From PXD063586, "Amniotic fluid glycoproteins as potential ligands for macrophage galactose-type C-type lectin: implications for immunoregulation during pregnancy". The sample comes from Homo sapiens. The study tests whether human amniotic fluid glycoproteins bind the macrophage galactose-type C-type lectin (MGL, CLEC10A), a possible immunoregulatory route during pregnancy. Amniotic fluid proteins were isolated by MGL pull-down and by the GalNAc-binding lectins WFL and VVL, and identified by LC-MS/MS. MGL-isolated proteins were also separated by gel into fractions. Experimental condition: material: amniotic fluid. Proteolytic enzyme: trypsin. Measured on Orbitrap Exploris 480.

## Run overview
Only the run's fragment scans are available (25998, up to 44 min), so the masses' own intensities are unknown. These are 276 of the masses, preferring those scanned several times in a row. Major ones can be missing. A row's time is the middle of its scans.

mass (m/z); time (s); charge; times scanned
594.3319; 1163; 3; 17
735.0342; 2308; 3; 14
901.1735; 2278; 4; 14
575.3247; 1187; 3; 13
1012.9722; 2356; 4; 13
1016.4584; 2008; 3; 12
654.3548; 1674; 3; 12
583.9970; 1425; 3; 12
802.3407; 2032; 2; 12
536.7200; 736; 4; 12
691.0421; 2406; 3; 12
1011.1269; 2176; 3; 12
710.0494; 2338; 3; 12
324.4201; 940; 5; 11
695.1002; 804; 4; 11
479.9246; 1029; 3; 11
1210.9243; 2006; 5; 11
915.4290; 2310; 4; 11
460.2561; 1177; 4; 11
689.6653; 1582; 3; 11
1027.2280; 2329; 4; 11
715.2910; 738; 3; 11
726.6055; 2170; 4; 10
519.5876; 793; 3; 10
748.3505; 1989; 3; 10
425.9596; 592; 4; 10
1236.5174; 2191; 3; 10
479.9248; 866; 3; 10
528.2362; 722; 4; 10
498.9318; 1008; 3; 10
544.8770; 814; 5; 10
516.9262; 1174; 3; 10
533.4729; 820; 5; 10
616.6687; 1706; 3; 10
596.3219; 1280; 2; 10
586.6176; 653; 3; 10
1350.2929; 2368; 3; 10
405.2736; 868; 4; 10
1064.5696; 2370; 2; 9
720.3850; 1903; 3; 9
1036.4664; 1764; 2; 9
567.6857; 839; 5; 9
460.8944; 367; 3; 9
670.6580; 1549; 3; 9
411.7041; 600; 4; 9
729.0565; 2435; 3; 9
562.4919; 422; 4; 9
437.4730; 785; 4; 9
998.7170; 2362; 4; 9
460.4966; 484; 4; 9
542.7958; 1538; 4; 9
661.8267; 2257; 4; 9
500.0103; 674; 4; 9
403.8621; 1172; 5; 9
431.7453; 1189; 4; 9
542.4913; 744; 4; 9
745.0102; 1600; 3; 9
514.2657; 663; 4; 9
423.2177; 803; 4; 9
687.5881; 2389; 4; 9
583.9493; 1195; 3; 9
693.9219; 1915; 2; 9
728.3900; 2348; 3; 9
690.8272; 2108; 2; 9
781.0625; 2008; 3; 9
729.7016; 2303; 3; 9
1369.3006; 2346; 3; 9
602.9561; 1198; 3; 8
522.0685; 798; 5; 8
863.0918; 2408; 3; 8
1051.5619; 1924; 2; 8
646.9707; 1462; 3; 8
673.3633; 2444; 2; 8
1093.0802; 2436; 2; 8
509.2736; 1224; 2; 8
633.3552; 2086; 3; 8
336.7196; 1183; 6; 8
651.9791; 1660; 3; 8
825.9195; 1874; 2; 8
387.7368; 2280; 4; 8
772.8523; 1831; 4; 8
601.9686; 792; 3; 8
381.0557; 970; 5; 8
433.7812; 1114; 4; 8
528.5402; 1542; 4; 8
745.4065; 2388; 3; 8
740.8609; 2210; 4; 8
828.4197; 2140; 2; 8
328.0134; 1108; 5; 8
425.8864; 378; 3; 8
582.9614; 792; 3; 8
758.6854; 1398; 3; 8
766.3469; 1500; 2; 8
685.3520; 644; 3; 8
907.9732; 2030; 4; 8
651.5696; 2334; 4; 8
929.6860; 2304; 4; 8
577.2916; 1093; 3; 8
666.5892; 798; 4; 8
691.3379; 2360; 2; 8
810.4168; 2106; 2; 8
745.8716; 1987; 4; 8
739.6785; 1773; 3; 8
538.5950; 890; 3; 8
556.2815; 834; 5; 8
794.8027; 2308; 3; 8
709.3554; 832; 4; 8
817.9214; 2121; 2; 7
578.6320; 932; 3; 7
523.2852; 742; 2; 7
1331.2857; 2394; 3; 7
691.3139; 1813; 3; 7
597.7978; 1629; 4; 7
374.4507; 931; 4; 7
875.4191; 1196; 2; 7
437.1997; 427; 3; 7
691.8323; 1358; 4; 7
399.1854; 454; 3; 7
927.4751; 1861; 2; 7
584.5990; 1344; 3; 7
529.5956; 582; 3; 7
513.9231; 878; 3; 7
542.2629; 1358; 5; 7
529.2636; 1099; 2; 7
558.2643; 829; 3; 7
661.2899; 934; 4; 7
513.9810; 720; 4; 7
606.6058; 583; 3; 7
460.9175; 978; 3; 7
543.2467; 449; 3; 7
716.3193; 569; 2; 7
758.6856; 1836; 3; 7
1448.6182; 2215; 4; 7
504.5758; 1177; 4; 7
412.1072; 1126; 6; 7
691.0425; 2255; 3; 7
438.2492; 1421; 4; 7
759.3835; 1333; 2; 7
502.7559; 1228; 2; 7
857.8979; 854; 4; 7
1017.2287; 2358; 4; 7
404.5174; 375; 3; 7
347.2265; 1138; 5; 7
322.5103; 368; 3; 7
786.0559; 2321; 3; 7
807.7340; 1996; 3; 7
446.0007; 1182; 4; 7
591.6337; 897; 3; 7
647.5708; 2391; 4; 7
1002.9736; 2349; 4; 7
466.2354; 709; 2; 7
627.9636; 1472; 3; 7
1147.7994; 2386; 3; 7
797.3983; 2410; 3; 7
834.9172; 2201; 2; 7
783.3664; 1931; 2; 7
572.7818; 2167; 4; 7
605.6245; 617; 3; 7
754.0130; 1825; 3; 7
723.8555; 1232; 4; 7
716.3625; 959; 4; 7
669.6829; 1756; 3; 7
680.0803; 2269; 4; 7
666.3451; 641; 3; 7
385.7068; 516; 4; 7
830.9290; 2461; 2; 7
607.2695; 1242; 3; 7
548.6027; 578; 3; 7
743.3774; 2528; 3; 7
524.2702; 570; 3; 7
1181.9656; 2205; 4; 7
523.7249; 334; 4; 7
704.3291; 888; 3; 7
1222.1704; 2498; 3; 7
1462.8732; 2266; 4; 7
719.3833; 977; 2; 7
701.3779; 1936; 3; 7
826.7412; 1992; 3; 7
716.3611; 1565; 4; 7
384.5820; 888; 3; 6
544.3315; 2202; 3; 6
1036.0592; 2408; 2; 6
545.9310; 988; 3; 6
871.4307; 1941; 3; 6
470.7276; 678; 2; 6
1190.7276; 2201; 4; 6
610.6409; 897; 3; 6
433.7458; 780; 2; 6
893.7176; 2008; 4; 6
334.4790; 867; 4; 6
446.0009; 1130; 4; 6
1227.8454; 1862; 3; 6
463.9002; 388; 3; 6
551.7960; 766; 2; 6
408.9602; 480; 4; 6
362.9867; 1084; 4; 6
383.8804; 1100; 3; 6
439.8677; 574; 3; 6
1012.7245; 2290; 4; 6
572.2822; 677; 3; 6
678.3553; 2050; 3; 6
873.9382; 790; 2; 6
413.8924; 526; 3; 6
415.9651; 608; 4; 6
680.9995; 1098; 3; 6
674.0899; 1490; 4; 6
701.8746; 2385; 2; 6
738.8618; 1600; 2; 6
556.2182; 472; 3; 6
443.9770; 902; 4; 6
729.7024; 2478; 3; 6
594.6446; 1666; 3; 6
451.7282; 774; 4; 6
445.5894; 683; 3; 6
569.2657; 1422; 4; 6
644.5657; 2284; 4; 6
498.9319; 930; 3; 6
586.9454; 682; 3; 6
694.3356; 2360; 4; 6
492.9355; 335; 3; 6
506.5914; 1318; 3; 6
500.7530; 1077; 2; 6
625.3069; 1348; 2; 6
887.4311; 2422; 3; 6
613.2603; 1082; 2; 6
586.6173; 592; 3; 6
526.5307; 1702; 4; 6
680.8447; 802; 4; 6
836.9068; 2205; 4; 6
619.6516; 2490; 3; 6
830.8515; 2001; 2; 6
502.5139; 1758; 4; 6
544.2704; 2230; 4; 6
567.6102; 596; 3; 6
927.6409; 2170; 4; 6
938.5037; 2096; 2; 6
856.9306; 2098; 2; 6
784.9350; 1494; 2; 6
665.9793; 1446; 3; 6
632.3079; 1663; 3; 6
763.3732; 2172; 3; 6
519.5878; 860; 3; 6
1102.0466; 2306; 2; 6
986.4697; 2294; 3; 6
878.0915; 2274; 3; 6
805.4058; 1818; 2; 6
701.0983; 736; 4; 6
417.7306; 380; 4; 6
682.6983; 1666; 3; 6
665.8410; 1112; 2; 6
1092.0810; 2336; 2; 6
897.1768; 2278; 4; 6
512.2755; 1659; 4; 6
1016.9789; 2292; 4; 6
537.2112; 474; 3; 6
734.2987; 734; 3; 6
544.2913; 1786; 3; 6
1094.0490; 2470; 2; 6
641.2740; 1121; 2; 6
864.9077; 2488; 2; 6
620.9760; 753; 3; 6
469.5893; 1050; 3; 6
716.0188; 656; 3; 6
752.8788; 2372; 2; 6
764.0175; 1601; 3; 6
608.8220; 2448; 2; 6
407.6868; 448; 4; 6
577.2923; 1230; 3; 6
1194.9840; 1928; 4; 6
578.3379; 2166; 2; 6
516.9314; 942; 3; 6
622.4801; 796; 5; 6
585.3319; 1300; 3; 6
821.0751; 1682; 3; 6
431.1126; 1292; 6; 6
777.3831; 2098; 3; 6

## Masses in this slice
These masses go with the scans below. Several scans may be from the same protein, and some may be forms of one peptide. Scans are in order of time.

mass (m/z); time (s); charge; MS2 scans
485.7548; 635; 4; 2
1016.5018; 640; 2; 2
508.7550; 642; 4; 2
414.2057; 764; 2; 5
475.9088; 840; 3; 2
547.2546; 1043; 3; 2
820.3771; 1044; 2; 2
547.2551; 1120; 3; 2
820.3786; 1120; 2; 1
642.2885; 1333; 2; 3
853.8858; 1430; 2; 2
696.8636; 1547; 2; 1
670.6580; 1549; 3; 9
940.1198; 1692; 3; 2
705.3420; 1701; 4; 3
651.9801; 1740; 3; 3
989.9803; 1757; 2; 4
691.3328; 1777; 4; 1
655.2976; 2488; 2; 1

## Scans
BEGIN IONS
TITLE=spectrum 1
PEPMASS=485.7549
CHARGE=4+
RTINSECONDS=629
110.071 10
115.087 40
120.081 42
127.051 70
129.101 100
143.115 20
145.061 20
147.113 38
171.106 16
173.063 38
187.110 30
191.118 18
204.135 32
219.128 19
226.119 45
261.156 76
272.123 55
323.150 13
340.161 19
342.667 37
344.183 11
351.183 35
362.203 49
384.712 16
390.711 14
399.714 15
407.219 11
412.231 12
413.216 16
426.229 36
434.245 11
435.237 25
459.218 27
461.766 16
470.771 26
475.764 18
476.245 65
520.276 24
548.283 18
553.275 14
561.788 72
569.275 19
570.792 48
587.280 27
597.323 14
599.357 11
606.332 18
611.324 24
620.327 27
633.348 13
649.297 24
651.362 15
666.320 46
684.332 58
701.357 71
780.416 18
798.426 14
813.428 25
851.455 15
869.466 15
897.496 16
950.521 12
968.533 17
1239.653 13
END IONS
Possible identities: {"GDVAFVKH(cam)QTVPQNTGGK": 0.35, "GDVAFVK(cam)HQTVPQNTGGK": 0.35}
These differ only in where the modification sits.
Source protein: Serotransferrin (TF, P02787), if the peptide is right
Labelled peaks for the leading candidate: 110.071 -> H immonium, 120.081 -> F immonium, 129.101 -> y_1-H2O+, 145.061 -> a_2+, 147.113 -> y_1+, 187.110 -> y_2-NH3+, 204.135 -> y_2+, 226.119 -> PQ internal, 261.156 -> y_3+, 272.123 -> b_3+, 340.161 -> PQN internal, 342.667 -> y_7-NH3++, 351.183 -> y_7++, 362.203 -> y_4+, 459.218 -> y_5-NH3+, 476.245 -> y_5+, 520.276 -> b_9++, 561.788 -> b_10-H2O++, 570.792 -> b_10++, 587.280 -> y_6-NH3+, 611.324 -> b_11-H2O++, 620.327 -> b_11++, 684.332 -> y_7-NH3+, 701.357 -> y_7+, 1239.653 -> b_11+

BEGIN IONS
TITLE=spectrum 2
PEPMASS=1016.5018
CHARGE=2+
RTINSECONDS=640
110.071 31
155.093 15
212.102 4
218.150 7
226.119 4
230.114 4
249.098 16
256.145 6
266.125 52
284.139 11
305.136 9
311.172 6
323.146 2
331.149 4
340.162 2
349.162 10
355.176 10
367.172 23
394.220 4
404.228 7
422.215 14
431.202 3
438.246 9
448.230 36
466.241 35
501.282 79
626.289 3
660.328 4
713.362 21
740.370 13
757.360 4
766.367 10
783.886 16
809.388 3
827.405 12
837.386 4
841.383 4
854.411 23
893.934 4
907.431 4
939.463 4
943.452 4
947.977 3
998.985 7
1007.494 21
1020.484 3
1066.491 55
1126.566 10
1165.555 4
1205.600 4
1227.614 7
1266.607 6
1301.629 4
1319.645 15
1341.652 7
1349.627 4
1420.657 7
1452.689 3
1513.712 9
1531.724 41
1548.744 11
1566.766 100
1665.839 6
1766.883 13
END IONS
Possible identities: {"HQTVPQNTGGK(cam)NPDPWAK": 0.75}
Source protein: Serotransferrin (TF, P02787), if the peptide is right
Labelled peaks: 110.071 -> H immonium, 212.102 -> NP internal, 218.150 -> y_2+, 226.119 -> PQ internal, 230.114 -> QT internal, 249.098 -> b_2-NH3+, 256.145 -> PW-CO internal, 266.125 -> b_2+, 284.139 -> PW internal, 340.162 -> PQN internal, 349.162 -> b_3-H2O+, 355.176 -> PWA internal, 367.172 -> b_3+, 404.228 -> y_3+, 438.246 -> a_4+, 448.230 -> b_4-H2O+, 466.241 -> b_4+, 501.282 -> y_4+, 660.328 -> b_12++, 713.362 -> y_6+, 757.360 -> b_14-H2O++, 766.367 -> b_14++, 783.886 -> y_14++, 809.388 -> y_7-H2O+, 827.405 -> y_7+, 939.463 -> y_17-NH3++, 943.452 -> b_17++, 947.977 -> y_17++, 1007.494 -> prec-H2O++, 1020.484 -> b_10+, 1126.566 -> y_10+, 1205.600 -> b_11+, 1227.614 -> y_11+, 1301.629 -> b_12-H2O+, 1319.645 -> b_12+, 1341.652 -> y_12+, 1452.689 -> y_13-NH3+, 1513.712 -> b_14-H2O+, 1531.724 -> b_14+, 1548.744 -> y_14-H2O+, 1566.766 -> y_14+, 1665.839 -> y_15+, 1766.883 -> y_16+

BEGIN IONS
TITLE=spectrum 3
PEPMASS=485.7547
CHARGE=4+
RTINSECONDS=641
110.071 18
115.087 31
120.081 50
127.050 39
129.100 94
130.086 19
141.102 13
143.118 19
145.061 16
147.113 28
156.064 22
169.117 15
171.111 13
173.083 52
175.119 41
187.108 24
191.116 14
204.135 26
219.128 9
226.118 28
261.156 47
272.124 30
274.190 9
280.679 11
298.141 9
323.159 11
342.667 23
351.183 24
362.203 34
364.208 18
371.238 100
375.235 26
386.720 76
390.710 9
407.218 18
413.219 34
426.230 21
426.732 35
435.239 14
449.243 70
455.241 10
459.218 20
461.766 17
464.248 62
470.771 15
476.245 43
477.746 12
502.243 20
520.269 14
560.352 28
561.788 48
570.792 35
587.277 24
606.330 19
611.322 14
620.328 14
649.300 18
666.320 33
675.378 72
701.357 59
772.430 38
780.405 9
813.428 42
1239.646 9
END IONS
Possible identities: {"GDVAFVKH(cam)QTVPQNTGGK": 0.20, "GDVAFVK(cam)HQTVPQNTGGK": 0.15}
These differ only in where the modification sits.
Source protein: Serotransferrin (TF, P02787), if the peptide is right
Labelled peaks for the leading candidate: 110.071 -> H immonium, 120.081 -> F immonium, 130.086 -> y_1-NH3+, 145.061 -> a_2+, 147.113 -> y_1+, 187.108 -> y_2-NH3+, 204.135 -> y_2+, 261.156 -> y_3+, 272.124 -> b_3+, 342.667 -> y_7-NH3++, 351.183 -> y_7++, 362.203 -> y_4+, 459.218 -> y_5-NH3+, 476.245 -> y_5+, 520.269 -> b_9++, 561.788 -> b_10-H2O++, 570.792 -> b_10++, 587.277 -> y_6-NH3+, 611.322 -> b_11-H2O++, 620.328 -> b_11++, 701.357 -> y_7+, 1239.646 -> b_11+

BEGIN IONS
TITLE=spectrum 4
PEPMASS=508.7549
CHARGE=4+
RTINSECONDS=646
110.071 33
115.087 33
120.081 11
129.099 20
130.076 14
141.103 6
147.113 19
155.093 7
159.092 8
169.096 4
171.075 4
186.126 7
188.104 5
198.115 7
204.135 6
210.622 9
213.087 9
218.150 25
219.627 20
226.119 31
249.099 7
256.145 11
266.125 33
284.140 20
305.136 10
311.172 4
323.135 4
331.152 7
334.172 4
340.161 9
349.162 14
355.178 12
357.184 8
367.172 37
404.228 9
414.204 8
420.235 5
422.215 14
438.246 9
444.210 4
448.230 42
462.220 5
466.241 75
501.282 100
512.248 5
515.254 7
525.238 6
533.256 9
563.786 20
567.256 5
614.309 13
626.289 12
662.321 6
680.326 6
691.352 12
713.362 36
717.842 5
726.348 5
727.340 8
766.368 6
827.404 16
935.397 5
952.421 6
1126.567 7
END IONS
Possible identities: {"HQTVPQNTGGK(cam)NPDPWAK": 0.70}
Source protein: Serotransferrin (TF, P02787), if the peptide is right
Labelled peaks: 110.071 -> H immonium, 147.113 -> y_1+, 159.092 -> W immonium, 213.087 -> PD internal, 218.150 -> y_2+, 226.119 -> PQ internal, 249.099 -> b_2-NH3+, 256.145 -> PW-CO internal, 266.125 -> b_2+, 284.140 -> PW internal, 340.161 -> PQN internal, 349.162 -> b_3-H2O+, 355.178 -> PWA internal, 357.184 -> y_6++, 367.172 -> b_3+, 404.228 -> y_3+, 414.204 -> y_7++, 438.246 -> a_4+, 448.230 -> b_4-H2O+, 466.241 -> b_4+, 501.282 -> y_4+, 512.248 -> K(cam)NPD internal, 563.786 -> y_10++, 567.256 -> PDPWA internal, 614.309 -> y_11++, 662.321 -> y_12-H2O++, 691.352 -> b_6+, 713.362 -> y_6+, 726.348 -> y_13-H2O++, 766.368 -> b_14++, 827.404 -> y_7+, 1126.567 -> y_10+

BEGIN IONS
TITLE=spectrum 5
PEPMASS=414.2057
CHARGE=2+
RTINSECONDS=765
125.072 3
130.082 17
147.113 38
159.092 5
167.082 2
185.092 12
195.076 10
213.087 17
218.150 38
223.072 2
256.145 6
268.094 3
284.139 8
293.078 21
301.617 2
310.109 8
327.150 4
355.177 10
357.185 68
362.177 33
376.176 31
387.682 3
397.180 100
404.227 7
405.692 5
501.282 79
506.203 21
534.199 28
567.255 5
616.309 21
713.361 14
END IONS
Possible identities: {"NPDPWAK": 0.99}
Source protein: Serotransferrin (TF, P02787)
Labelled peaks: 147.113 -> y_1+, 159.092 -> W immonium, 185.092 -> PD-CO internal, 195.076 -> b_2-NH3+, 213.087 -> PD internal, 218.150 -> y_2+, 256.145 -> PW-CO internal, 284.139 -> PW internal, 355.177 -> PWA internal, 357.185 -> y_6++, 404.227 -> y_3+, 405.692 -> prec-NH3++, 501.282 -> y_4+, 567.255 -> PDPWA internal, 616.309 -> y_5+, 713.361 -> y_6+

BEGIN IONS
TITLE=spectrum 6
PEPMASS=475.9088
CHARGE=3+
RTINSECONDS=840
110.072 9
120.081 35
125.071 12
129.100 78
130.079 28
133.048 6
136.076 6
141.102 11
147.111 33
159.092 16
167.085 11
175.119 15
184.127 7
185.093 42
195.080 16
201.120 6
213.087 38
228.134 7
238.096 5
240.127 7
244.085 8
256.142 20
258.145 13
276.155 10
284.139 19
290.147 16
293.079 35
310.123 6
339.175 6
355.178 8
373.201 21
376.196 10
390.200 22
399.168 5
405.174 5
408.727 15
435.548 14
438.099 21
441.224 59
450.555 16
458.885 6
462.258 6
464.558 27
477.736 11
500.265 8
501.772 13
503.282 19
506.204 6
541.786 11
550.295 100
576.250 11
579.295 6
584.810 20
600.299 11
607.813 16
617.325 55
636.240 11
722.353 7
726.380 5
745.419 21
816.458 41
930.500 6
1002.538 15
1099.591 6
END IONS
Against scan 5, this peptide measures about 598.31 Da heavier. The peaks in common include that scan's y_1+. Shifted by that mass: that scan's y_2+ to 816.458 (y_7+ here), y_3+ to 1002.538 (y_8+ here), y_4+ to 1099.591 (y_9+ here).
Possible identities: {"NPDPWAKNLNEK": 0.99}
Source protein: Serotransferrin (TF, P02787)
Labelled peaks: 147.111 -> y_1+, 159.092 -> W immonium, 195.080 -> b_2-NH3+, 258.145 -> y_2-H2O+, 276.155 -> y_2+, 355.178 -> PWA internal, 390.200 -> y_3+, 399.168 -> DPW internal, 408.727 -> y_7++, 500.265 -> WAKN internal, 501.772 -> y_8++, 503.282 -> y_4+, 541.786 -> y_9-NH3++, 550.295 -> y_9++, 600.299 -> y_5-NH3+, 607.813 -> y_10++, 617.325 -> y_5+, 745.419 -> y_6+, 816.458 -> y_7+, 1002.538 -> y_8+, 1099.591 -> y_9+

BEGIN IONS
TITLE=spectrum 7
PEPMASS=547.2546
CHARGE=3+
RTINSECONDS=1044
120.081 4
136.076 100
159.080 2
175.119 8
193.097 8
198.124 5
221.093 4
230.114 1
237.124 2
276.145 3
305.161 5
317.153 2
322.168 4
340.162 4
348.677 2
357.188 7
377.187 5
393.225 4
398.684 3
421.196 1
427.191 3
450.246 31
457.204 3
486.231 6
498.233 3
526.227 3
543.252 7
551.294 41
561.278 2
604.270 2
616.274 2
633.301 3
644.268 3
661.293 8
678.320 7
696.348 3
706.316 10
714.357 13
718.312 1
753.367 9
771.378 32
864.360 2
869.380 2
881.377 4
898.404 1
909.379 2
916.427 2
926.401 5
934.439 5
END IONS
Possible identities: {"NNKEGYYGYTGAFR": 0.99}
Source protein: Serotransferrin (TF, P02787)
Labelled peaks: 120.081 -> F immonium, 136.076 -> Y immonium, 175.119 -> y_1+, 193.097 -> GY-CO internal, 221.093 -> GY internal, 230.114 -> TGA internal, 305.161 -> y_2-NH3+, 340.162 -> b_3-NH3+, 348.677 -> y_6-H2O++, 357.188 -> b_3+, 377.187 -> y_7-H2O++, 393.225 -> y_3+, 450.246 -> y_4+, 486.231 -> b_4+, 526.227 -> b_5-NH3+, 543.252 -> b_5+, 551.294 -> y_5+, 678.320 -> a_6+, 696.348 -> y_6-H2O+, 706.316 -> b_6+, 714.357 -> y_6+, 753.367 -> y_7-H2O+, 771.378 -> y_7+, 869.380 -> b_7+, 898.404 -> a_8+, 909.379 -> b_8-NH3+, 916.427 -> y_8-H2O+, 926.401 -> b_8+, 934.439 -> y_8+

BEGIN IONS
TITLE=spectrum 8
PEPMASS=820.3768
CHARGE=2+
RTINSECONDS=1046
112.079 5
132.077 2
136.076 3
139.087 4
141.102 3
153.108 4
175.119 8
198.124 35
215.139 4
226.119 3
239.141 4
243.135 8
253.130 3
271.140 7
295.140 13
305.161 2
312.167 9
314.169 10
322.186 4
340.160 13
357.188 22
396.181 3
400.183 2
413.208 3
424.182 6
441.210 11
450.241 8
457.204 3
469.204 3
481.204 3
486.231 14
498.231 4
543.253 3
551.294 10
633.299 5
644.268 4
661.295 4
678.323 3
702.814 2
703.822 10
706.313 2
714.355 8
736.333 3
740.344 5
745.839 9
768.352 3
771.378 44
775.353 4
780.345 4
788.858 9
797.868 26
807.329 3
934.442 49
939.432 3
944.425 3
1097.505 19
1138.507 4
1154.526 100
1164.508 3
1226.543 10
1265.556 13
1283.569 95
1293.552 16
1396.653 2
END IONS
Same neutral mass as scan 7, at another charge and at about the same time. Shared peaks include that scan's b_4+, b_5+, b_6+, y_1+, y_5+, y_6+, y_7+ and y_8+.
Possible identities: {"NNKEGYYGYTGAFR": 0.99}
Source protein: Serotransferrin (TF, P02787)
Labelled peaks: 136.076 -> Y immonium, 175.119 -> y_1+, 305.161 -> y_2-NH3+, 322.186 -> y_2+, 340.160 -> b_3-NH3+, 357.188 -> b_3+, 469.204 -> b_4-NH3+, 486.231 -> b_4+, 543.253 -> b_5+, 551.294 -> y_5+, 678.323 -> a_6+, 706.313 -> b_6+, 714.355 -> y_6+, 771.378 -> y_7+, 934.442 -> y_8+, 1097.505 -> y_9+, 1154.526 -> y_10+, 1265.556 -> y_11-H2O+, 1283.569 -> y_11+

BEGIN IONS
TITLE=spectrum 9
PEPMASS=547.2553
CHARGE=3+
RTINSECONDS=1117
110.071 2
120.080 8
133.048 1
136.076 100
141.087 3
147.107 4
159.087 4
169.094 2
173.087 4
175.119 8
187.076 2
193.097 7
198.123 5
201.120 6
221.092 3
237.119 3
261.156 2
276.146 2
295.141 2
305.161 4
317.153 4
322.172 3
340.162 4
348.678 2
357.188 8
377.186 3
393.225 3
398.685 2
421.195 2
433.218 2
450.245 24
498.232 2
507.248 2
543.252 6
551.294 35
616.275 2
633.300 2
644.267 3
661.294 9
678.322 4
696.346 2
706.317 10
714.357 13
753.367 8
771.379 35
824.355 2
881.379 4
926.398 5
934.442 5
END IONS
Same precursor as scan 7. The peaks in common include scan 7's b_8+, y_1+, y_3+, y_4+, y_5+, y_6+, y_7+ and y_8+.
Possible identities: {"NNKEGYYGYTGAFR": 0.99}
Source protein: Serotransferrin (TF, P02787)
Labelled peaks: 120.080 -> F immonium, 136.076 -> Y immonium, 175.119 -> y_1+, 193.097 -> GY-CO internal, 221.092 -> GY internal, 305.161 -> y_2-NH3+, 340.162 -> b_3-NH3+, 348.678 -> y_6-H2O++, 357.188 -> b_3+, 377.186 -> y_7-H2O++, 393.225 -> y_3+, 433.218 -> y_4-NH3+, 450.245 -> y_4+, 543.252 -> b_5+, 551.294 -> y_5+, 678.322 -> a_6+, 696.346 -> y_6-H2O+, 706.317 -> b_6+, 714.357 -> y_6+, 753.367 -> y_7-H2O+, 771.379 -> y_7+, 926.398 -> b_8+, 934.442 -> y_8+

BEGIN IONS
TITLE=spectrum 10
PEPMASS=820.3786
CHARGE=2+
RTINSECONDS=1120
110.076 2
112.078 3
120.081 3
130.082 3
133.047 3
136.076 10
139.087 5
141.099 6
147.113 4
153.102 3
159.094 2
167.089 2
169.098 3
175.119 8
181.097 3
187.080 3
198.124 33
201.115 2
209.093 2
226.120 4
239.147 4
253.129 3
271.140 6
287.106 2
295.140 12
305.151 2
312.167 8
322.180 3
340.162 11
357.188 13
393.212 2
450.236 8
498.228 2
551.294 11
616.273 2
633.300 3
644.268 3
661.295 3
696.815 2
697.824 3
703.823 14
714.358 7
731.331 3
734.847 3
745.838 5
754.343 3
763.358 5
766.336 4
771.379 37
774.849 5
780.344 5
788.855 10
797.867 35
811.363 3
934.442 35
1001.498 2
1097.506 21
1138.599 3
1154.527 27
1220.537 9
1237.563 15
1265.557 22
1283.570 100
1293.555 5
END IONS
Same neutral mass as scan 7, at another charge. Shared peaks include that scan's b_3+, y_1+, y_5+, y_6+, y_7+ and y_8+.
Possible identities: {"NNKEGYYGYTGAFR": 0.99}
Source protein: Serotransferrin (TF, P02787)
Labelled peaks: 120.081 -> F immonium, 136.076 -> Y immonium, 175.119 -> y_1+, 340.162 -> b_3-NH3+, 357.188 -> b_3+, 551.294 -> y_5+, 697.824 -> y_12-NH3++, 714.358 -> y_6+, 763.358 -> y_13++, 771.379 -> y_7+, 934.442 -> y_8+, 1097.506 -> y_9+, 1154.527 -> y_10+, 1265.557 -> y_11-H2O+, 1283.570 -> y_11+

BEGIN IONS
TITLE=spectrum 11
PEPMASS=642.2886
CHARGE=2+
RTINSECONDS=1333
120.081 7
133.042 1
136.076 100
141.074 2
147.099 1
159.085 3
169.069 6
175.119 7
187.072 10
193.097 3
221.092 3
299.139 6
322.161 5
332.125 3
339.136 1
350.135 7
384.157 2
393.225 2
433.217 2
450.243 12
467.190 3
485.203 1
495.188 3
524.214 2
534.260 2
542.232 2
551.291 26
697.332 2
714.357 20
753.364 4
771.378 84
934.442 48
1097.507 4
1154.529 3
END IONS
Relative to scan 8, the neutral mass is about 356.18 Da lighter. Recurring here: scan 8's y_1+, y_5+, y_6+, y_7+, y_8+, y_9+ and y_10+. Shifted by that mass: scan 8's b_5+ to 187.072 (b_2+ here), b_6+ to 350.135 (b_3+ here).
Possible identities: {"EGYYGYTGAFR": 0.99}
Source protein: Serotransferrin (TF, P02787)
Labelled peaks: 120.081 -> F immonium, 136.076 -> Y immonium, 175.119 -> y_1+, 187.072 -> b_2+, 193.097 -> GY-CO internal, 221.092 -> GY internal, 332.125 -> b_3-H2O+, 350.135 -> b_3+, 384.157 -> GYY internal, 393.225 -> y_3+, 433.217 -> y_4-NH3+, 450.243 -> y_4+, 485.203 -> YGYT internal, 495.188 -> b_4-H2O+, 551.291 -> y_5+, 697.332 -> y_6-NH3+, 714.357 -> y_6+, 753.364 -> y_7-H2O+, 771.378 -> y_7+, 934.442 -> y_8+, 1097.507 -> y_9+, 1154.529 -> y_10+

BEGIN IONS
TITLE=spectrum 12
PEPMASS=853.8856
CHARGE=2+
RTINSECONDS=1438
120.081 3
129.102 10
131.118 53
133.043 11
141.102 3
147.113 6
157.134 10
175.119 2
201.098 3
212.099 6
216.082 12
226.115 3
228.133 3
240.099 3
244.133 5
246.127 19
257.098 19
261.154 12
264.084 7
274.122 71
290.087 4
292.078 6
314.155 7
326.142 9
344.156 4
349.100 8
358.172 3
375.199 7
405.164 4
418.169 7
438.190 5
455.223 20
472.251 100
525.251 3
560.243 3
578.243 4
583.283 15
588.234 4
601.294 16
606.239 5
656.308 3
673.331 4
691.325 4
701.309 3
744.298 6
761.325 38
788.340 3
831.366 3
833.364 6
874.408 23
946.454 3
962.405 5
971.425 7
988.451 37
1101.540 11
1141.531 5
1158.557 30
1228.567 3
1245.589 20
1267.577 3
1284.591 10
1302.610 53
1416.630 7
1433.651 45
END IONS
Possible identities: {"LC(cam)MGSGLNLC(cam)EPNNK": 0.99}
Source protein: Serotransferrin (TF, P02787)
Labelled peaks: 129.102 -> y_1-H2O+, 133.043 -> C(cam) immonium, 147.113 -> y_1+, 228.133 -> LN internal, 246.127 -> a_2+, 261.154 -> y_2+, 264.084 -> C(cam)M-CO internal, 274.122 -> b_2+, 292.078 -> C(cam)M internal, 349.100 -> C(cam)MG internal, 358.172 -> y_3-NH3+, 375.199 -> y_3+, 405.164 -> b_3+, 455.223 -> y_4-NH3+, 472.251 -> y_4+, 578.243 -> a_6+, 583.283 -> y_5-H2O+, 601.294 -> y_5+, 606.239 -> b_6+, 701.309 -> b_7-H2O+, 744.298 -> y_6-NH3+, 761.325 -> y_6+, 788.340 -> y_14-H2O++, 833.364 -> b_8+, 874.408 -> y_7+, 946.454 -> b_9+, 971.425 -> y_8-NH3+, 988.451 -> y_8+, 1101.540 -> y_9+, 1141.531 -> y_10-NH3+, 1158.557 -> y_10+, 1228.567 -> y_11-NH3+, 1245.589 -> y_11+, 1284.591 -> y_12-H2O+, 1302.610 -> y_12+, 1416.630 -> y_13-NH3+, 1433.651 -> y_13+

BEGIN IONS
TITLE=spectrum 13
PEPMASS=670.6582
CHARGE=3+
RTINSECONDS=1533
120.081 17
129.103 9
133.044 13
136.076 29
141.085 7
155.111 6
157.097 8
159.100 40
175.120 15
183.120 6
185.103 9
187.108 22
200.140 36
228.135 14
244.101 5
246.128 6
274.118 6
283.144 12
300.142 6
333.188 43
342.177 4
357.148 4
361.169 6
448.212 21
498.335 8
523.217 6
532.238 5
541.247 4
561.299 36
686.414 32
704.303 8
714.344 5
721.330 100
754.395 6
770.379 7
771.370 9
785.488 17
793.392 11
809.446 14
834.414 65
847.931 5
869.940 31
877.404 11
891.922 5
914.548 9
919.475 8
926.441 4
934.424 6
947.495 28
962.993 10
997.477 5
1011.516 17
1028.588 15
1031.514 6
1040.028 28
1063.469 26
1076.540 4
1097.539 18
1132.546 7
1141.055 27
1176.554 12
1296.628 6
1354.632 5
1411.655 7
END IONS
Possible identities: {"NLNEK(cam)DYELLC(cam)LDGTR": 0.50, "NLNEKDYE(cam)LLC(cam)LDGTR": 0.15, "NLNEKD(cam)YELLC(cam)LDGTR": 0.05}
These differ only in where the modification sits.
Source protein: Serotransferrin (TF, P02787), if the peptide is right
Labelled peaks for the leading candidate: 133.044 -> C(cam) immonium, 136.076 -> Y immonium, 175.120 -> y_1+, 200.140 -> a_2+, 228.135 -> b_2+, 333.188 -> y_3+, 342.177 -> b_3+, 361.169 -> y_6++, 448.212 -> y_4+, 532.238 -> b_8++, 561.299 -> y_5+, 704.303 -> y_6-NH3+, 721.330 -> y_6+, 770.379 -> y_12++, 771.370 -> b_6+, 834.414 -> y_7+, 891.922 -> y_14++, 934.424 -> b_7+, 947.495 -> y_8+, 1063.469 -> b_8+, 1076.540 -> y_9+, 1176.554 -> b_9+, 1354.632 -> y_11+

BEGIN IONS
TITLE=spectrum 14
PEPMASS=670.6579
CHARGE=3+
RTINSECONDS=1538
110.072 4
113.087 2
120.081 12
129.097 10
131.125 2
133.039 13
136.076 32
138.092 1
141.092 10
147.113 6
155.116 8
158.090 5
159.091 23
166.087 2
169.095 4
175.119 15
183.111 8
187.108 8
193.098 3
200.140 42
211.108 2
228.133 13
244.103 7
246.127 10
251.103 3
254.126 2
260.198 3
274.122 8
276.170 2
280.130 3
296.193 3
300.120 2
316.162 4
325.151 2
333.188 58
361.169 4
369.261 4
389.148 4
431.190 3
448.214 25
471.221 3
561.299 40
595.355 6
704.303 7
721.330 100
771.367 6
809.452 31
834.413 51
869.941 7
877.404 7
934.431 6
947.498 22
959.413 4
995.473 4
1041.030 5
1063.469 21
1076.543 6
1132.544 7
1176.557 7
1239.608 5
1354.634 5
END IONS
Possible identities: {"NLNEK(cam)DYELLC(cam)LDGTR": 0.70}
Source protein: Serotransferrin (TF, P02787), if the peptide is right
Labelled peaks: 136.076 -> Y immonium, 158.090 -> y_1-NH3+, 175.119 -> y_1+, 200.140 -> a_2+, 211.108 -> b_2-NH3+, 228.133 -> b_2+, 246.127 -> LC(cam)-CO internal, 274.122 -> LC(cam) internal, 276.170 -> y_2+, 316.162 -> y_3-NH3+, 325.151 -> b_3-NH3+, 333.188 -> y_3+, 361.169 -> y_6++, 389.148 -> C(cam)LD internal, 431.190 -> y_4-NH3+, 448.214 -> y_4+, 471.221 -> b_4+, 561.299 -> y_5+, 704.303 -> y_6-NH3+, 721.330 -> y_6+, 771.367 -> b_6+, 834.413 -> y_7+, 934.431 -> b_7+, 947.498 -> y_8+, 1063.469 -> b_8+, 1076.543 -> y_9+, 1176.557 -> b_9+, 1239.608 -> y_10+, 1354.634 -> y_11+

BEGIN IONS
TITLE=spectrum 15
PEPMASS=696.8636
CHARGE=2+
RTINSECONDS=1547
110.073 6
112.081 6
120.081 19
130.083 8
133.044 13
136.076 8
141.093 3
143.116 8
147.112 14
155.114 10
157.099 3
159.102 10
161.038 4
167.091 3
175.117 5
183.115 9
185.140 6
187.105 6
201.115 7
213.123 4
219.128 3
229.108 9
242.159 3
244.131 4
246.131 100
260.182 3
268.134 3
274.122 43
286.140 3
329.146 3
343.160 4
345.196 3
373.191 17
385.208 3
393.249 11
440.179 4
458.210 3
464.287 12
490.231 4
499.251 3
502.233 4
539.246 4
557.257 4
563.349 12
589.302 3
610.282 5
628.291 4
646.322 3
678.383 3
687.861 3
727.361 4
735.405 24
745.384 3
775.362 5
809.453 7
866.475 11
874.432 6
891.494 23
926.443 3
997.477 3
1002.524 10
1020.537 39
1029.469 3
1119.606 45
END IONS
Possible identities: {"C(cam)LVEK(fo)GDVAFVK": 0.90}
Source protein: Serotransferrin (TF, P02787)
Labelled peaks: 120.081 -> F immonium, 133.044 -> a_1+, 147.112 -> y_1+, 246.131 -> a_2+, 274.122 -> b_2+, 286.140 -> EK(fo) internal, 329.146 -> K(fo)GD internal, 343.160 -> EK(fo)G internal, 345.196 -> a_3+, 373.191 -> b_3+, 385.208 -> VEK(fo) internal, 393.249 -> y_3+, 464.287 -> y_4+, 502.233 -> b_4+, 678.383 -> y_6+, 687.861 -> prec-H2O++, 735.405 -> y_7+, 891.494 -> y_8+, 1002.524 -> y_9-H2O+, 1020.537 -> y_9+, 1119.606 -> y_10+

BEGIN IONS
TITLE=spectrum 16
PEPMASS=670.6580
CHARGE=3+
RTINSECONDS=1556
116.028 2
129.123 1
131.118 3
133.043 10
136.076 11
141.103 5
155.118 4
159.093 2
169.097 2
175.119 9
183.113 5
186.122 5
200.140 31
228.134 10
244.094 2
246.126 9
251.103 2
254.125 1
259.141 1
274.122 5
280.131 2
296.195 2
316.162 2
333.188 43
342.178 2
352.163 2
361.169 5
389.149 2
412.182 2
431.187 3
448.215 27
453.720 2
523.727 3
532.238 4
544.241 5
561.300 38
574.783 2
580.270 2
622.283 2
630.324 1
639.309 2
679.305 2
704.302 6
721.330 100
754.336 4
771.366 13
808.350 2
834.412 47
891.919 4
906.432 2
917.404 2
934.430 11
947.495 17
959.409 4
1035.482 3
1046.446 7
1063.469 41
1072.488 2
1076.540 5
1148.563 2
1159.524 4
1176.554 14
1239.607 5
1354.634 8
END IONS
Possible identities: {"NLNEK(cam)DYELLC(cam)LDGTR": 0.60, "NLNE(cam)KDYELLC(cam)LDGTR": 0.15}
These differ only in where the modification sits.
Source protein: Serotransferrin (TF, P02787), if the peptide is right
Labelled peaks for the leading candidate: 133.043 -> C(cam) immonium, 136.076 -> Y immonium, 175.119 -> y_1+, 200.140 -> a_2+, 228.134 -> b_2+, 244.094 -> NE internal, 246.126 -> LC(cam)-CO internal, 259.141 -> y_2-NH3+, 274.122 -> LC(cam) internal, 316.162 -> y_3-NH3+, 333.188 -> y_3+, 342.178 -> b_3+, 352.163 -> y_6-H2O++, 361.169 -> y_6++, 389.149 -> C(cam)LD internal, 431.187 -> y_4-NH3+, 448.215 -> y_4+, 523.727 -> b_8-NH3++, 532.238 -> b_8++, 561.300 -> y_5+, 580.270 -> b_9-NH3++, 639.309 -> b_5-NH3+, 704.302 -> y_6-NH3+, 721.330 -> y_6+, 754.336 -> b_6-NH3+, 771.366 -> b_6+, 834.412 -> y_7+, 891.919 -> y_14++, 906.432 -> a_7+, 917.404 -> b_7-NH3+, 934.430 -> b_7+, 947.495 -> y_8+, 1046.446 -> b_8-NH3+, 1063.469 -> b_8+, 1076.540 -> y_9+, 1148.563 -> a_9+, 1159.524 -> b_9-NH3+, 1176.554 -> b_9+, 1239.607 -> y_10+, 1354.634 -> y_11+

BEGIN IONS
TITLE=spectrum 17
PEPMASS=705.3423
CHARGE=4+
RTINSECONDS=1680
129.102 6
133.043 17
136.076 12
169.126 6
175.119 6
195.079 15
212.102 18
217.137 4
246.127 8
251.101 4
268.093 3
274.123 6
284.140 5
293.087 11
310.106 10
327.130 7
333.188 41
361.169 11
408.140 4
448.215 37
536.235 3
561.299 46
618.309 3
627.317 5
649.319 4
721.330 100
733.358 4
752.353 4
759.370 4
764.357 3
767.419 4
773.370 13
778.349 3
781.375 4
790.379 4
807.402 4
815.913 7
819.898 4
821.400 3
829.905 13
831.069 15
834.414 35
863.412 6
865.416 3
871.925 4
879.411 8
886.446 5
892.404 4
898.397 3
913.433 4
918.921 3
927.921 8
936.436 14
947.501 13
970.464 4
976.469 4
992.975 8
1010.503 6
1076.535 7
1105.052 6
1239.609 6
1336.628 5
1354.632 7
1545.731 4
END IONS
Possible identities: {"NPDPWAK(cam)NLNEKDYELLC(cam)LDGTR": 0.70}
Source protein: Serotransferrin (TF, P02787), if the peptide is right
Labelled peaks: 133.043 -> C(cam) immonium, 136.076 -> Y immonium, 175.119 -> y_1+, 195.079 -> b_2-NH3+, 212.102 -> b_2+, 246.127 -> LC(cam)-CO internal, 274.123 -> LC(cam) internal, 284.140 -> PW internal, 310.106 -> b_3-NH3+, 327.130 -> b_3+, 333.188 -> y_3+, 361.169 -> y_6++, 408.140 -> DYE internal, 448.215 -> y_4+, 536.235 -> EKDY internal, 561.299 -> y_5+, 721.330 -> y_6+, 733.358 -> y_12-NH3++, 767.419 -> PWAK(cam)NL internal, 781.375 -> b_13-H2O++, 790.379 -> b_13++, 834.414 -> y_7+, 863.412 -> y_14++, 927.921 -> b_15-NH3++, 936.436 -> b_15++, 947.501 -> y_8+, 992.975 -> b_16++, 1076.535 -> y_9+, 1105.052 -> y_18++, 1239.609 -> y_10+, 1336.628 -> b_11+, 1354.632 -> y_11+

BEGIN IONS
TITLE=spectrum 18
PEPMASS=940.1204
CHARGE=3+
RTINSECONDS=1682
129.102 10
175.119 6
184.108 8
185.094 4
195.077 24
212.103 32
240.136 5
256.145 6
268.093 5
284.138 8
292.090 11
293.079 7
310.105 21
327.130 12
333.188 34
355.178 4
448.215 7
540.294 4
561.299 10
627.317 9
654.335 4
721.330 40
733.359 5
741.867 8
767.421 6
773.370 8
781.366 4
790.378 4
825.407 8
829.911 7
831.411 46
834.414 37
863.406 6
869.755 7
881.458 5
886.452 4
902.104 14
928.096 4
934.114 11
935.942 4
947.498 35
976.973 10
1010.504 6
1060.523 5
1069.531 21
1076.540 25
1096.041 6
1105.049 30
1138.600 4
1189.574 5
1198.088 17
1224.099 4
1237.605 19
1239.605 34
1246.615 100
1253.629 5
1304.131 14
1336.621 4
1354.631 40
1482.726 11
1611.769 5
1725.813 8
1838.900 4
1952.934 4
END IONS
Relative to scan 6, this peptide measures about 1392.63 Da heavier. Moved by the same mass, divided by the ion's charge: scan 6's y_7++ to 1105.049 (y_18++ here), y_8++ to 1198.088 (y_19++ here), y_9++ to 1246.615 (y_20++ here), y_10++ to 1304.131 (y_21++ here).
Possible identities: {"NPDPWAK(cam)NLNEKDYELLC(cam)LDGTR": 0.90}
Source protein: Serotransferrin (TF, P02787)
Labelled peaks: 175.119 -> y_1+, 184.108 -> a_2+, 195.077 -> b_2-NH3+, 212.103 -> b_2+, 256.145 -> PW-CO internal, 284.138 -> PW internal, 310.105 -> b_3-NH3+, 327.130 -> b_3+, 333.188 -> y_3+, 355.178 -> PWA internal, 448.215 -> y_4+, 540.294 -> PWAK(cam) internal, 561.299 -> y_5+, 654.335 -> PWAK(cam)N internal, 721.330 -> y_6+, 733.359 -> y_12-NH3++, 741.867 -> y_12++, 767.421 -> PWAK(cam)NL internal, 781.366 -> b_13-H2O++, 790.378 -> b_13++, 831.411 -> y_20+++, 834.414 -> y_7+, 863.406 -> y_14++, 869.755 -> y_21+++, 902.104 -> y_22+++, 934.114 -> prec-H2O+++, 947.498 -> y_8+, 976.973 -> y_16++, 1060.523 -> y_17-H2O++, 1069.531 -> y_17++, 1076.540 -> y_9+, 1096.041 -> y_18-H2O++, 1105.049 -> y_18++, 1189.574 -> b_10-H2O+, 1198.088 -> y_19++, 1237.605 -> y_20-H2O++, 1239.605 -> y_10+, 1246.615 -> y_20++, 1304.131 -> y_21++, 1336.621 -> b_11+, 1354.631 -> y_11+, 1482.726 -> y_12+, 1611.769 -> y_13+, 1725.813 -> y_14+, 1838.900 -> y_15+, 1952.934 -> y_16+

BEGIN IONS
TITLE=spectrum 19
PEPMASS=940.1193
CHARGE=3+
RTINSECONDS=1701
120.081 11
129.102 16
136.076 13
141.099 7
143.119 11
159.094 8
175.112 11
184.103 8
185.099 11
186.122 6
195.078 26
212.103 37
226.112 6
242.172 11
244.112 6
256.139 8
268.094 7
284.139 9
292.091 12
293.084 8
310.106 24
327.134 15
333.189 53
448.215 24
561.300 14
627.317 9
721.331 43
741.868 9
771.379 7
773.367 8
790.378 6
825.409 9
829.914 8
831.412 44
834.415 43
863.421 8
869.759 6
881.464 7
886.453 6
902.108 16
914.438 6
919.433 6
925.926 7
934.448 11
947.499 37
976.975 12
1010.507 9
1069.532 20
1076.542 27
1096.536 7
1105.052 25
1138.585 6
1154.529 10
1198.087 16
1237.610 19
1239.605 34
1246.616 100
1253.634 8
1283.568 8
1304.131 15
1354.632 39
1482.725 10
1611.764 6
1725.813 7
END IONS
The same precursor as scan 18 and at about the same time. Recurring here: that scan's y_17++, y_18++, y_19++, y_20++, y_20+++, y_21++, y_21+++ and y_22+++.
Possible identities: {"NPDPWAK(cam)NLNEKDYELLC(cam)LDGTR": 0.90}
Source protein: Serotransferrin (TF, P02787)
Labelled peaks: 136.076 -> Y immonium, 159.094 -> W immonium, 195.078 -> b_2-NH3+, 212.103 -> b_2+, 284.139 -> PW internal, 310.106 -> b_3-NH3+, 327.134 -> b_3+, 333.189 -> y_3+, 448.215 -> y_4+, 561.300 -> y_5+, 721.331 -> y_6+, 741.868 -> y_12++, 790.378 -> b_13++, 831.412 -> y_20+++, 834.415 -> y_7+, 869.759 -> y_21+++, 902.108 -> y_22+++, 934.448 -> prec-NH3+++, 947.499 -> y_8+, 976.975 -> y_16++, 1069.532 -> y_17++, 1076.542 -> y_9+, 1096.536 -> y_18-NH3++, 1105.052 -> y_18++, 1198.087 -> y_19++, 1237.610 -> y_20-H2O++, 1239.605 -> y_10+, 1246.616 -> y_20++, 1304.131 -> y_21++, 1354.632 -> y_11+, 1482.725 -> y_12+, 1611.764 -> y_13+, 1725.813 -> y_14+

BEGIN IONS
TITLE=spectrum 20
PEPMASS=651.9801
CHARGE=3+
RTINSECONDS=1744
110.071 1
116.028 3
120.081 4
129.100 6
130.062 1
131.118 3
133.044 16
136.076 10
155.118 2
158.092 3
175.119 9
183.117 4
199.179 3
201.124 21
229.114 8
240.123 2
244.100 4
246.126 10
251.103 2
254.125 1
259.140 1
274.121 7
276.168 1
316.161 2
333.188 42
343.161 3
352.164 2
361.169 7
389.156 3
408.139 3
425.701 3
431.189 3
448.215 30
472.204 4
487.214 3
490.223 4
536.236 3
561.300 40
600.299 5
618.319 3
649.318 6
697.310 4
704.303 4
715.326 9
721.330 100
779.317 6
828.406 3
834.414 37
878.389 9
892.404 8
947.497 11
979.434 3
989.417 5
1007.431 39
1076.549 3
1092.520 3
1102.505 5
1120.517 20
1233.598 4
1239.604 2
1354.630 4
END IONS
Relative to scan 19, the neutral mass is about 864.42 Da lighter. Recurring here: that scan's y_4+, y_5+, y_6+, y_7+, y_8+, y_9+, y_10+ and y_11+.
Possible identities: {"N(deam)LNEKDYELLC(cam)LDGTR": 0.98}
Source protein: Serotransferrin (TF, P02787)
Labelled peaks: 133.044 -> C(cam) immonium, 136.076 -> Y immonium, 158.092 -> y_1-NH3+, 175.119 -> y_1+, 201.124 -> a_2+, 246.126 -> LC(cam)-CO internal, 259.140 -> y_2-NH3+, 274.121 -> LC(cam) internal, 276.168 -> y_2+, 316.161 -> y_3-NH3+, 333.188 -> y_3+, 343.161 -> b_3+, 352.164 -> y_6-H2O++, 361.169 -> y_6++, 408.139 -> DYE internal, 431.189 -> y_4-NH3+, 448.215 -> y_4+, 472.204 -> b_4+, 487.214 -> NEKD internal, 536.236 -> EKDY internal, 561.300 -> y_5+, 600.299 -> b_5+, 704.303 -> y_6-NH3+, 715.326 -> b_6+, 721.330 -> y_6+, 834.414 -> y_7+, 878.389 -> b_7+, 947.497 -> y_8+, 979.434 -> a_8+, 989.417 -> b_8-H2O+, 1007.431 -> b_8+, 1076.549 -> y_9+, 1092.520 -> a_9+, 1102.505 -> b_9-H2O+, 1120.517 -> b_9+, 1233.598 -> b_10+, 1239.604 -> y_10+, 1354.630 -> y_11+

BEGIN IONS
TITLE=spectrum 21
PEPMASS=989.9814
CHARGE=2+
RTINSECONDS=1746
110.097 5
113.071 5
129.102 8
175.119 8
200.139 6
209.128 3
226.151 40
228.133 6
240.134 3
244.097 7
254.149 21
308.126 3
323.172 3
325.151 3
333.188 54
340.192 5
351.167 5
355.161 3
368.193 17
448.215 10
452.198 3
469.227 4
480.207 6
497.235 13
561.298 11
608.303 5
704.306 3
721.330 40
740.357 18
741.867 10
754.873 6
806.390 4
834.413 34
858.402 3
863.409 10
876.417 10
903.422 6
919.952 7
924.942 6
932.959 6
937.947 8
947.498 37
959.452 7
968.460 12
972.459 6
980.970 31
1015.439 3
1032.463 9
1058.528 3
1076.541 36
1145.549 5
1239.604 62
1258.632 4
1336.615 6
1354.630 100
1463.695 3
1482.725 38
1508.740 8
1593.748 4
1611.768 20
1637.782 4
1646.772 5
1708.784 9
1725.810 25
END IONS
Relative to scan 20, this peptide measures about 25.03 Da heavier. The peaks in common include that scan's y_4+, y_5+, y_6+, y_7+, y_8+, y_9+, y_10+ and y_11+. Moved by the same mass: that scan's b_3+ to 368.193, b_4+ to 497.235, b_6+ to 740.357, b_7+ to 903.422, b_8+ to 1032.463.
Possible identities: {"(+26)-NLNEKDYELLC(cam)LDGTR": 0.65}
Source protein: Serotransferrin (TF, P02787), if the peptide is right
Labelled peaks: 113.071 -> a_1+, 175.119 -> y_1+, 200.139 -> LN-CO internal, 228.133 -> LN internal, 254.149 -> b_2+, 333.188 -> y_3+, 351.167 -> b_3-NH3+, 368.193 -> b_3+, 448.215 -> y_4+, 480.207 -> b_4-NH3+, 497.235 -> b_4+, 561.298 -> y_5+, 608.303 -> b_5-NH3+, 704.306 -> y_6-NH3+, 721.330 -> y_6+, 740.357 -> b_6+, 741.867 -> y_12++, 806.390 -> y_13++, 834.413 -> y_7+, 863.409 -> y_14++, 903.422 -> b_7+, 919.952 -> y_15++, 947.498 -> y_8+, 980.970 -> prec-H2O++, 1015.439 -> b_8-NH3+, 1032.463 -> b_8+, 1058.528 -> y_9-H2O+, 1076.541 -> y_9+, 1145.549 -> b_9+, 1239.604 -> y_10+, 1258.632 -> b_10+, 1336.615 -> y_11-H2O+, 1354.630 -> y_11+, 1482.725 -> y_12+, 1593.748 -> y_13-H2O+, 1611.768 -> y_13+, 1646.772 -> b_13+, 1708.784 -> y_14-NH3+, 1725.810 -> y_14+

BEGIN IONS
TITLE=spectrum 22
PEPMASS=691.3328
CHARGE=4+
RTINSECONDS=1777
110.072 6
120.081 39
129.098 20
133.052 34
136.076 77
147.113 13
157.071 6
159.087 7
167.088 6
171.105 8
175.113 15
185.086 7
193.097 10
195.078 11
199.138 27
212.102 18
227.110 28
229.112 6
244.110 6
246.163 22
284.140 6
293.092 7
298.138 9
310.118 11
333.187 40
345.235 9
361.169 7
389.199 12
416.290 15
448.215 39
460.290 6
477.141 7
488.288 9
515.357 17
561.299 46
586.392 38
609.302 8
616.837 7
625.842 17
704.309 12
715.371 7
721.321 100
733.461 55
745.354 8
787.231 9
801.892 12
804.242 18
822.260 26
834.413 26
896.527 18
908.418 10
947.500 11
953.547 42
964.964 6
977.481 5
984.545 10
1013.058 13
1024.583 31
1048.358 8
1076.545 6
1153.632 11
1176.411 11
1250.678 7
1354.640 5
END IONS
Possible identities: {"NPDPWAKN(deam)LNEKDYELLC(cam)LDGTR": 0.45, "NPDPWAKNLN(deam)EKDYELLC(cam)LDGTR": 0.40}
These differ only in where the modification sits.
Source protein: Serotransferrin (TF, P02787)
Labelled peaks for the leading candidate: 136.076 -> Y immonium, 195.078 -> b_2-NH3+, 212.102 -> b_2+, 333.187 -> y_3+, 361.169 -> y_6++, 448.215 -> y_4+, 561.299 -> y_5+, 704.309 -> y_6-NH3+, 721.321 -> y_6+, 834.413 -> y_7+, 908.418 -> b_15++, 947.500 -> y_8+, 964.964 -> b_16++, 977.481 -> y_16++, 1076.545 -> y_9+, 1354.640 -> y_11+

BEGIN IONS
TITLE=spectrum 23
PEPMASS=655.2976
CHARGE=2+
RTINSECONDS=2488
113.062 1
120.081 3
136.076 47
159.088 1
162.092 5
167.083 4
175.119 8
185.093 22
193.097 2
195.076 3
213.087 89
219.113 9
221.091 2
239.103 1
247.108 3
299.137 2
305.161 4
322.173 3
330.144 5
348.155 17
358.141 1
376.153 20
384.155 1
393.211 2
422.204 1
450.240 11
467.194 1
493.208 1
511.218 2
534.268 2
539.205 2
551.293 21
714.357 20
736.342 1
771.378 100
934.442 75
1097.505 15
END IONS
Relative to scan 11, the neutral mass is about 26.02 Da heavier. Shared peaks include that scan's y_1+, y_5+, y_6+, y_7+, y_8+ and y_9+. Shifted by that mass: scan 11's b_2+ to 213.087, b_3+ to 376.153.
Possible identities: {"(+26)-EGYYGYTGAFR": 0.85}
Source protein: Serotransferrin (TF, P02787)
Labelled peaks: 120.081 -> F immonium, 136.076 -> Y immonium, 175.119 -> y_1+, 185.093 -> a_2+, 193.097 -> GY-CO internal, 195.076 -> b_2-H2O+, 213.087 -> b_2+, 219.113 -> AF internal, 221.091 -> GY internal, 305.161 -> y_2-NH3+, 348.155 -> a_3+, 358.141 -> b_3-H2O+, 376.153 -> b_3+, 384.155 -> GYY internal, 534.268 -> y_5-NH3+, 551.293 -> y_5+, 714.357 -> y_6+, 771.378 -> y_7+, 934.442 -> y_8+, 1097.505 -> y_9+

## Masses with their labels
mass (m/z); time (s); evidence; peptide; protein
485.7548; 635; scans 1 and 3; GDVAFVKH(cam)QTVPQNTGGK (only a guess); TF, if the peptide is right
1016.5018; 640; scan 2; HQTVPQNTGGK(cam)NPDPWAK (uncertain); TF, if the peptide is right
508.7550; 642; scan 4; HQTVPQNTGGK(cam)NPDPWAK (uncertain); TF, if the peptide is right
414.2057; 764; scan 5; NPDPWAK; TF
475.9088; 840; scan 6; NPDPWAKNLNEK; TF
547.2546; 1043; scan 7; NNKEGYYGYTGAFR; TF
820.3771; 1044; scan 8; NNKEGYYGYTGAFR; TF
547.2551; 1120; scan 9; NNKEGYYGYTGAFR; TF
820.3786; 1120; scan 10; NNKEGYYGYTGAFR; TF
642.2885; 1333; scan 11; EGYYGYTGAFR; TF
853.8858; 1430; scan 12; LC(cam)MGSGLNLC(cam)EPNNK; TF
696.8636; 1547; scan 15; C(cam)LVEK(fo)GDVAFVK; TF
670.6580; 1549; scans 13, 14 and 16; NLNEK(cam)DYELLC(cam)LDGTR (uncertain); TF, if the peptide is right
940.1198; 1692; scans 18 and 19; NPDPWAK(cam)NLNEKDYELLC(cam)LDGTR; TF
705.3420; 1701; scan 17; NPDPWAK(cam)NLNEKDYELLC(cam)LDGTR (uncertain); TF, if the peptide is right
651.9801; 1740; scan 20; N(deam)LNEKDYELLC(cam)LDGTR; TF
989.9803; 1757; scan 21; (+26)-NLNEKDYELLC(cam)LDGTR (uncertain); TF, if the peptide is right
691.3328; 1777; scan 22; NPDPWAKN(deam)LNEKDYELLC(cam)LDGTR (site uncertain); TF
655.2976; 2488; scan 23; (+26)-EGYYGYTGAFR; TF

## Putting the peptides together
- Scans 5, 6, 7, 8, 9, 10, 11, 12, 15, 18, 19, 20, 22 and 23: 8 peptides of Serotransferrin (TF, P02787). These scans cover residues 516-553 and 565-587 of its 698 residues. Scans 1, 2, 3, 4, 13, 14, 16, 17 and 21 may belong here too.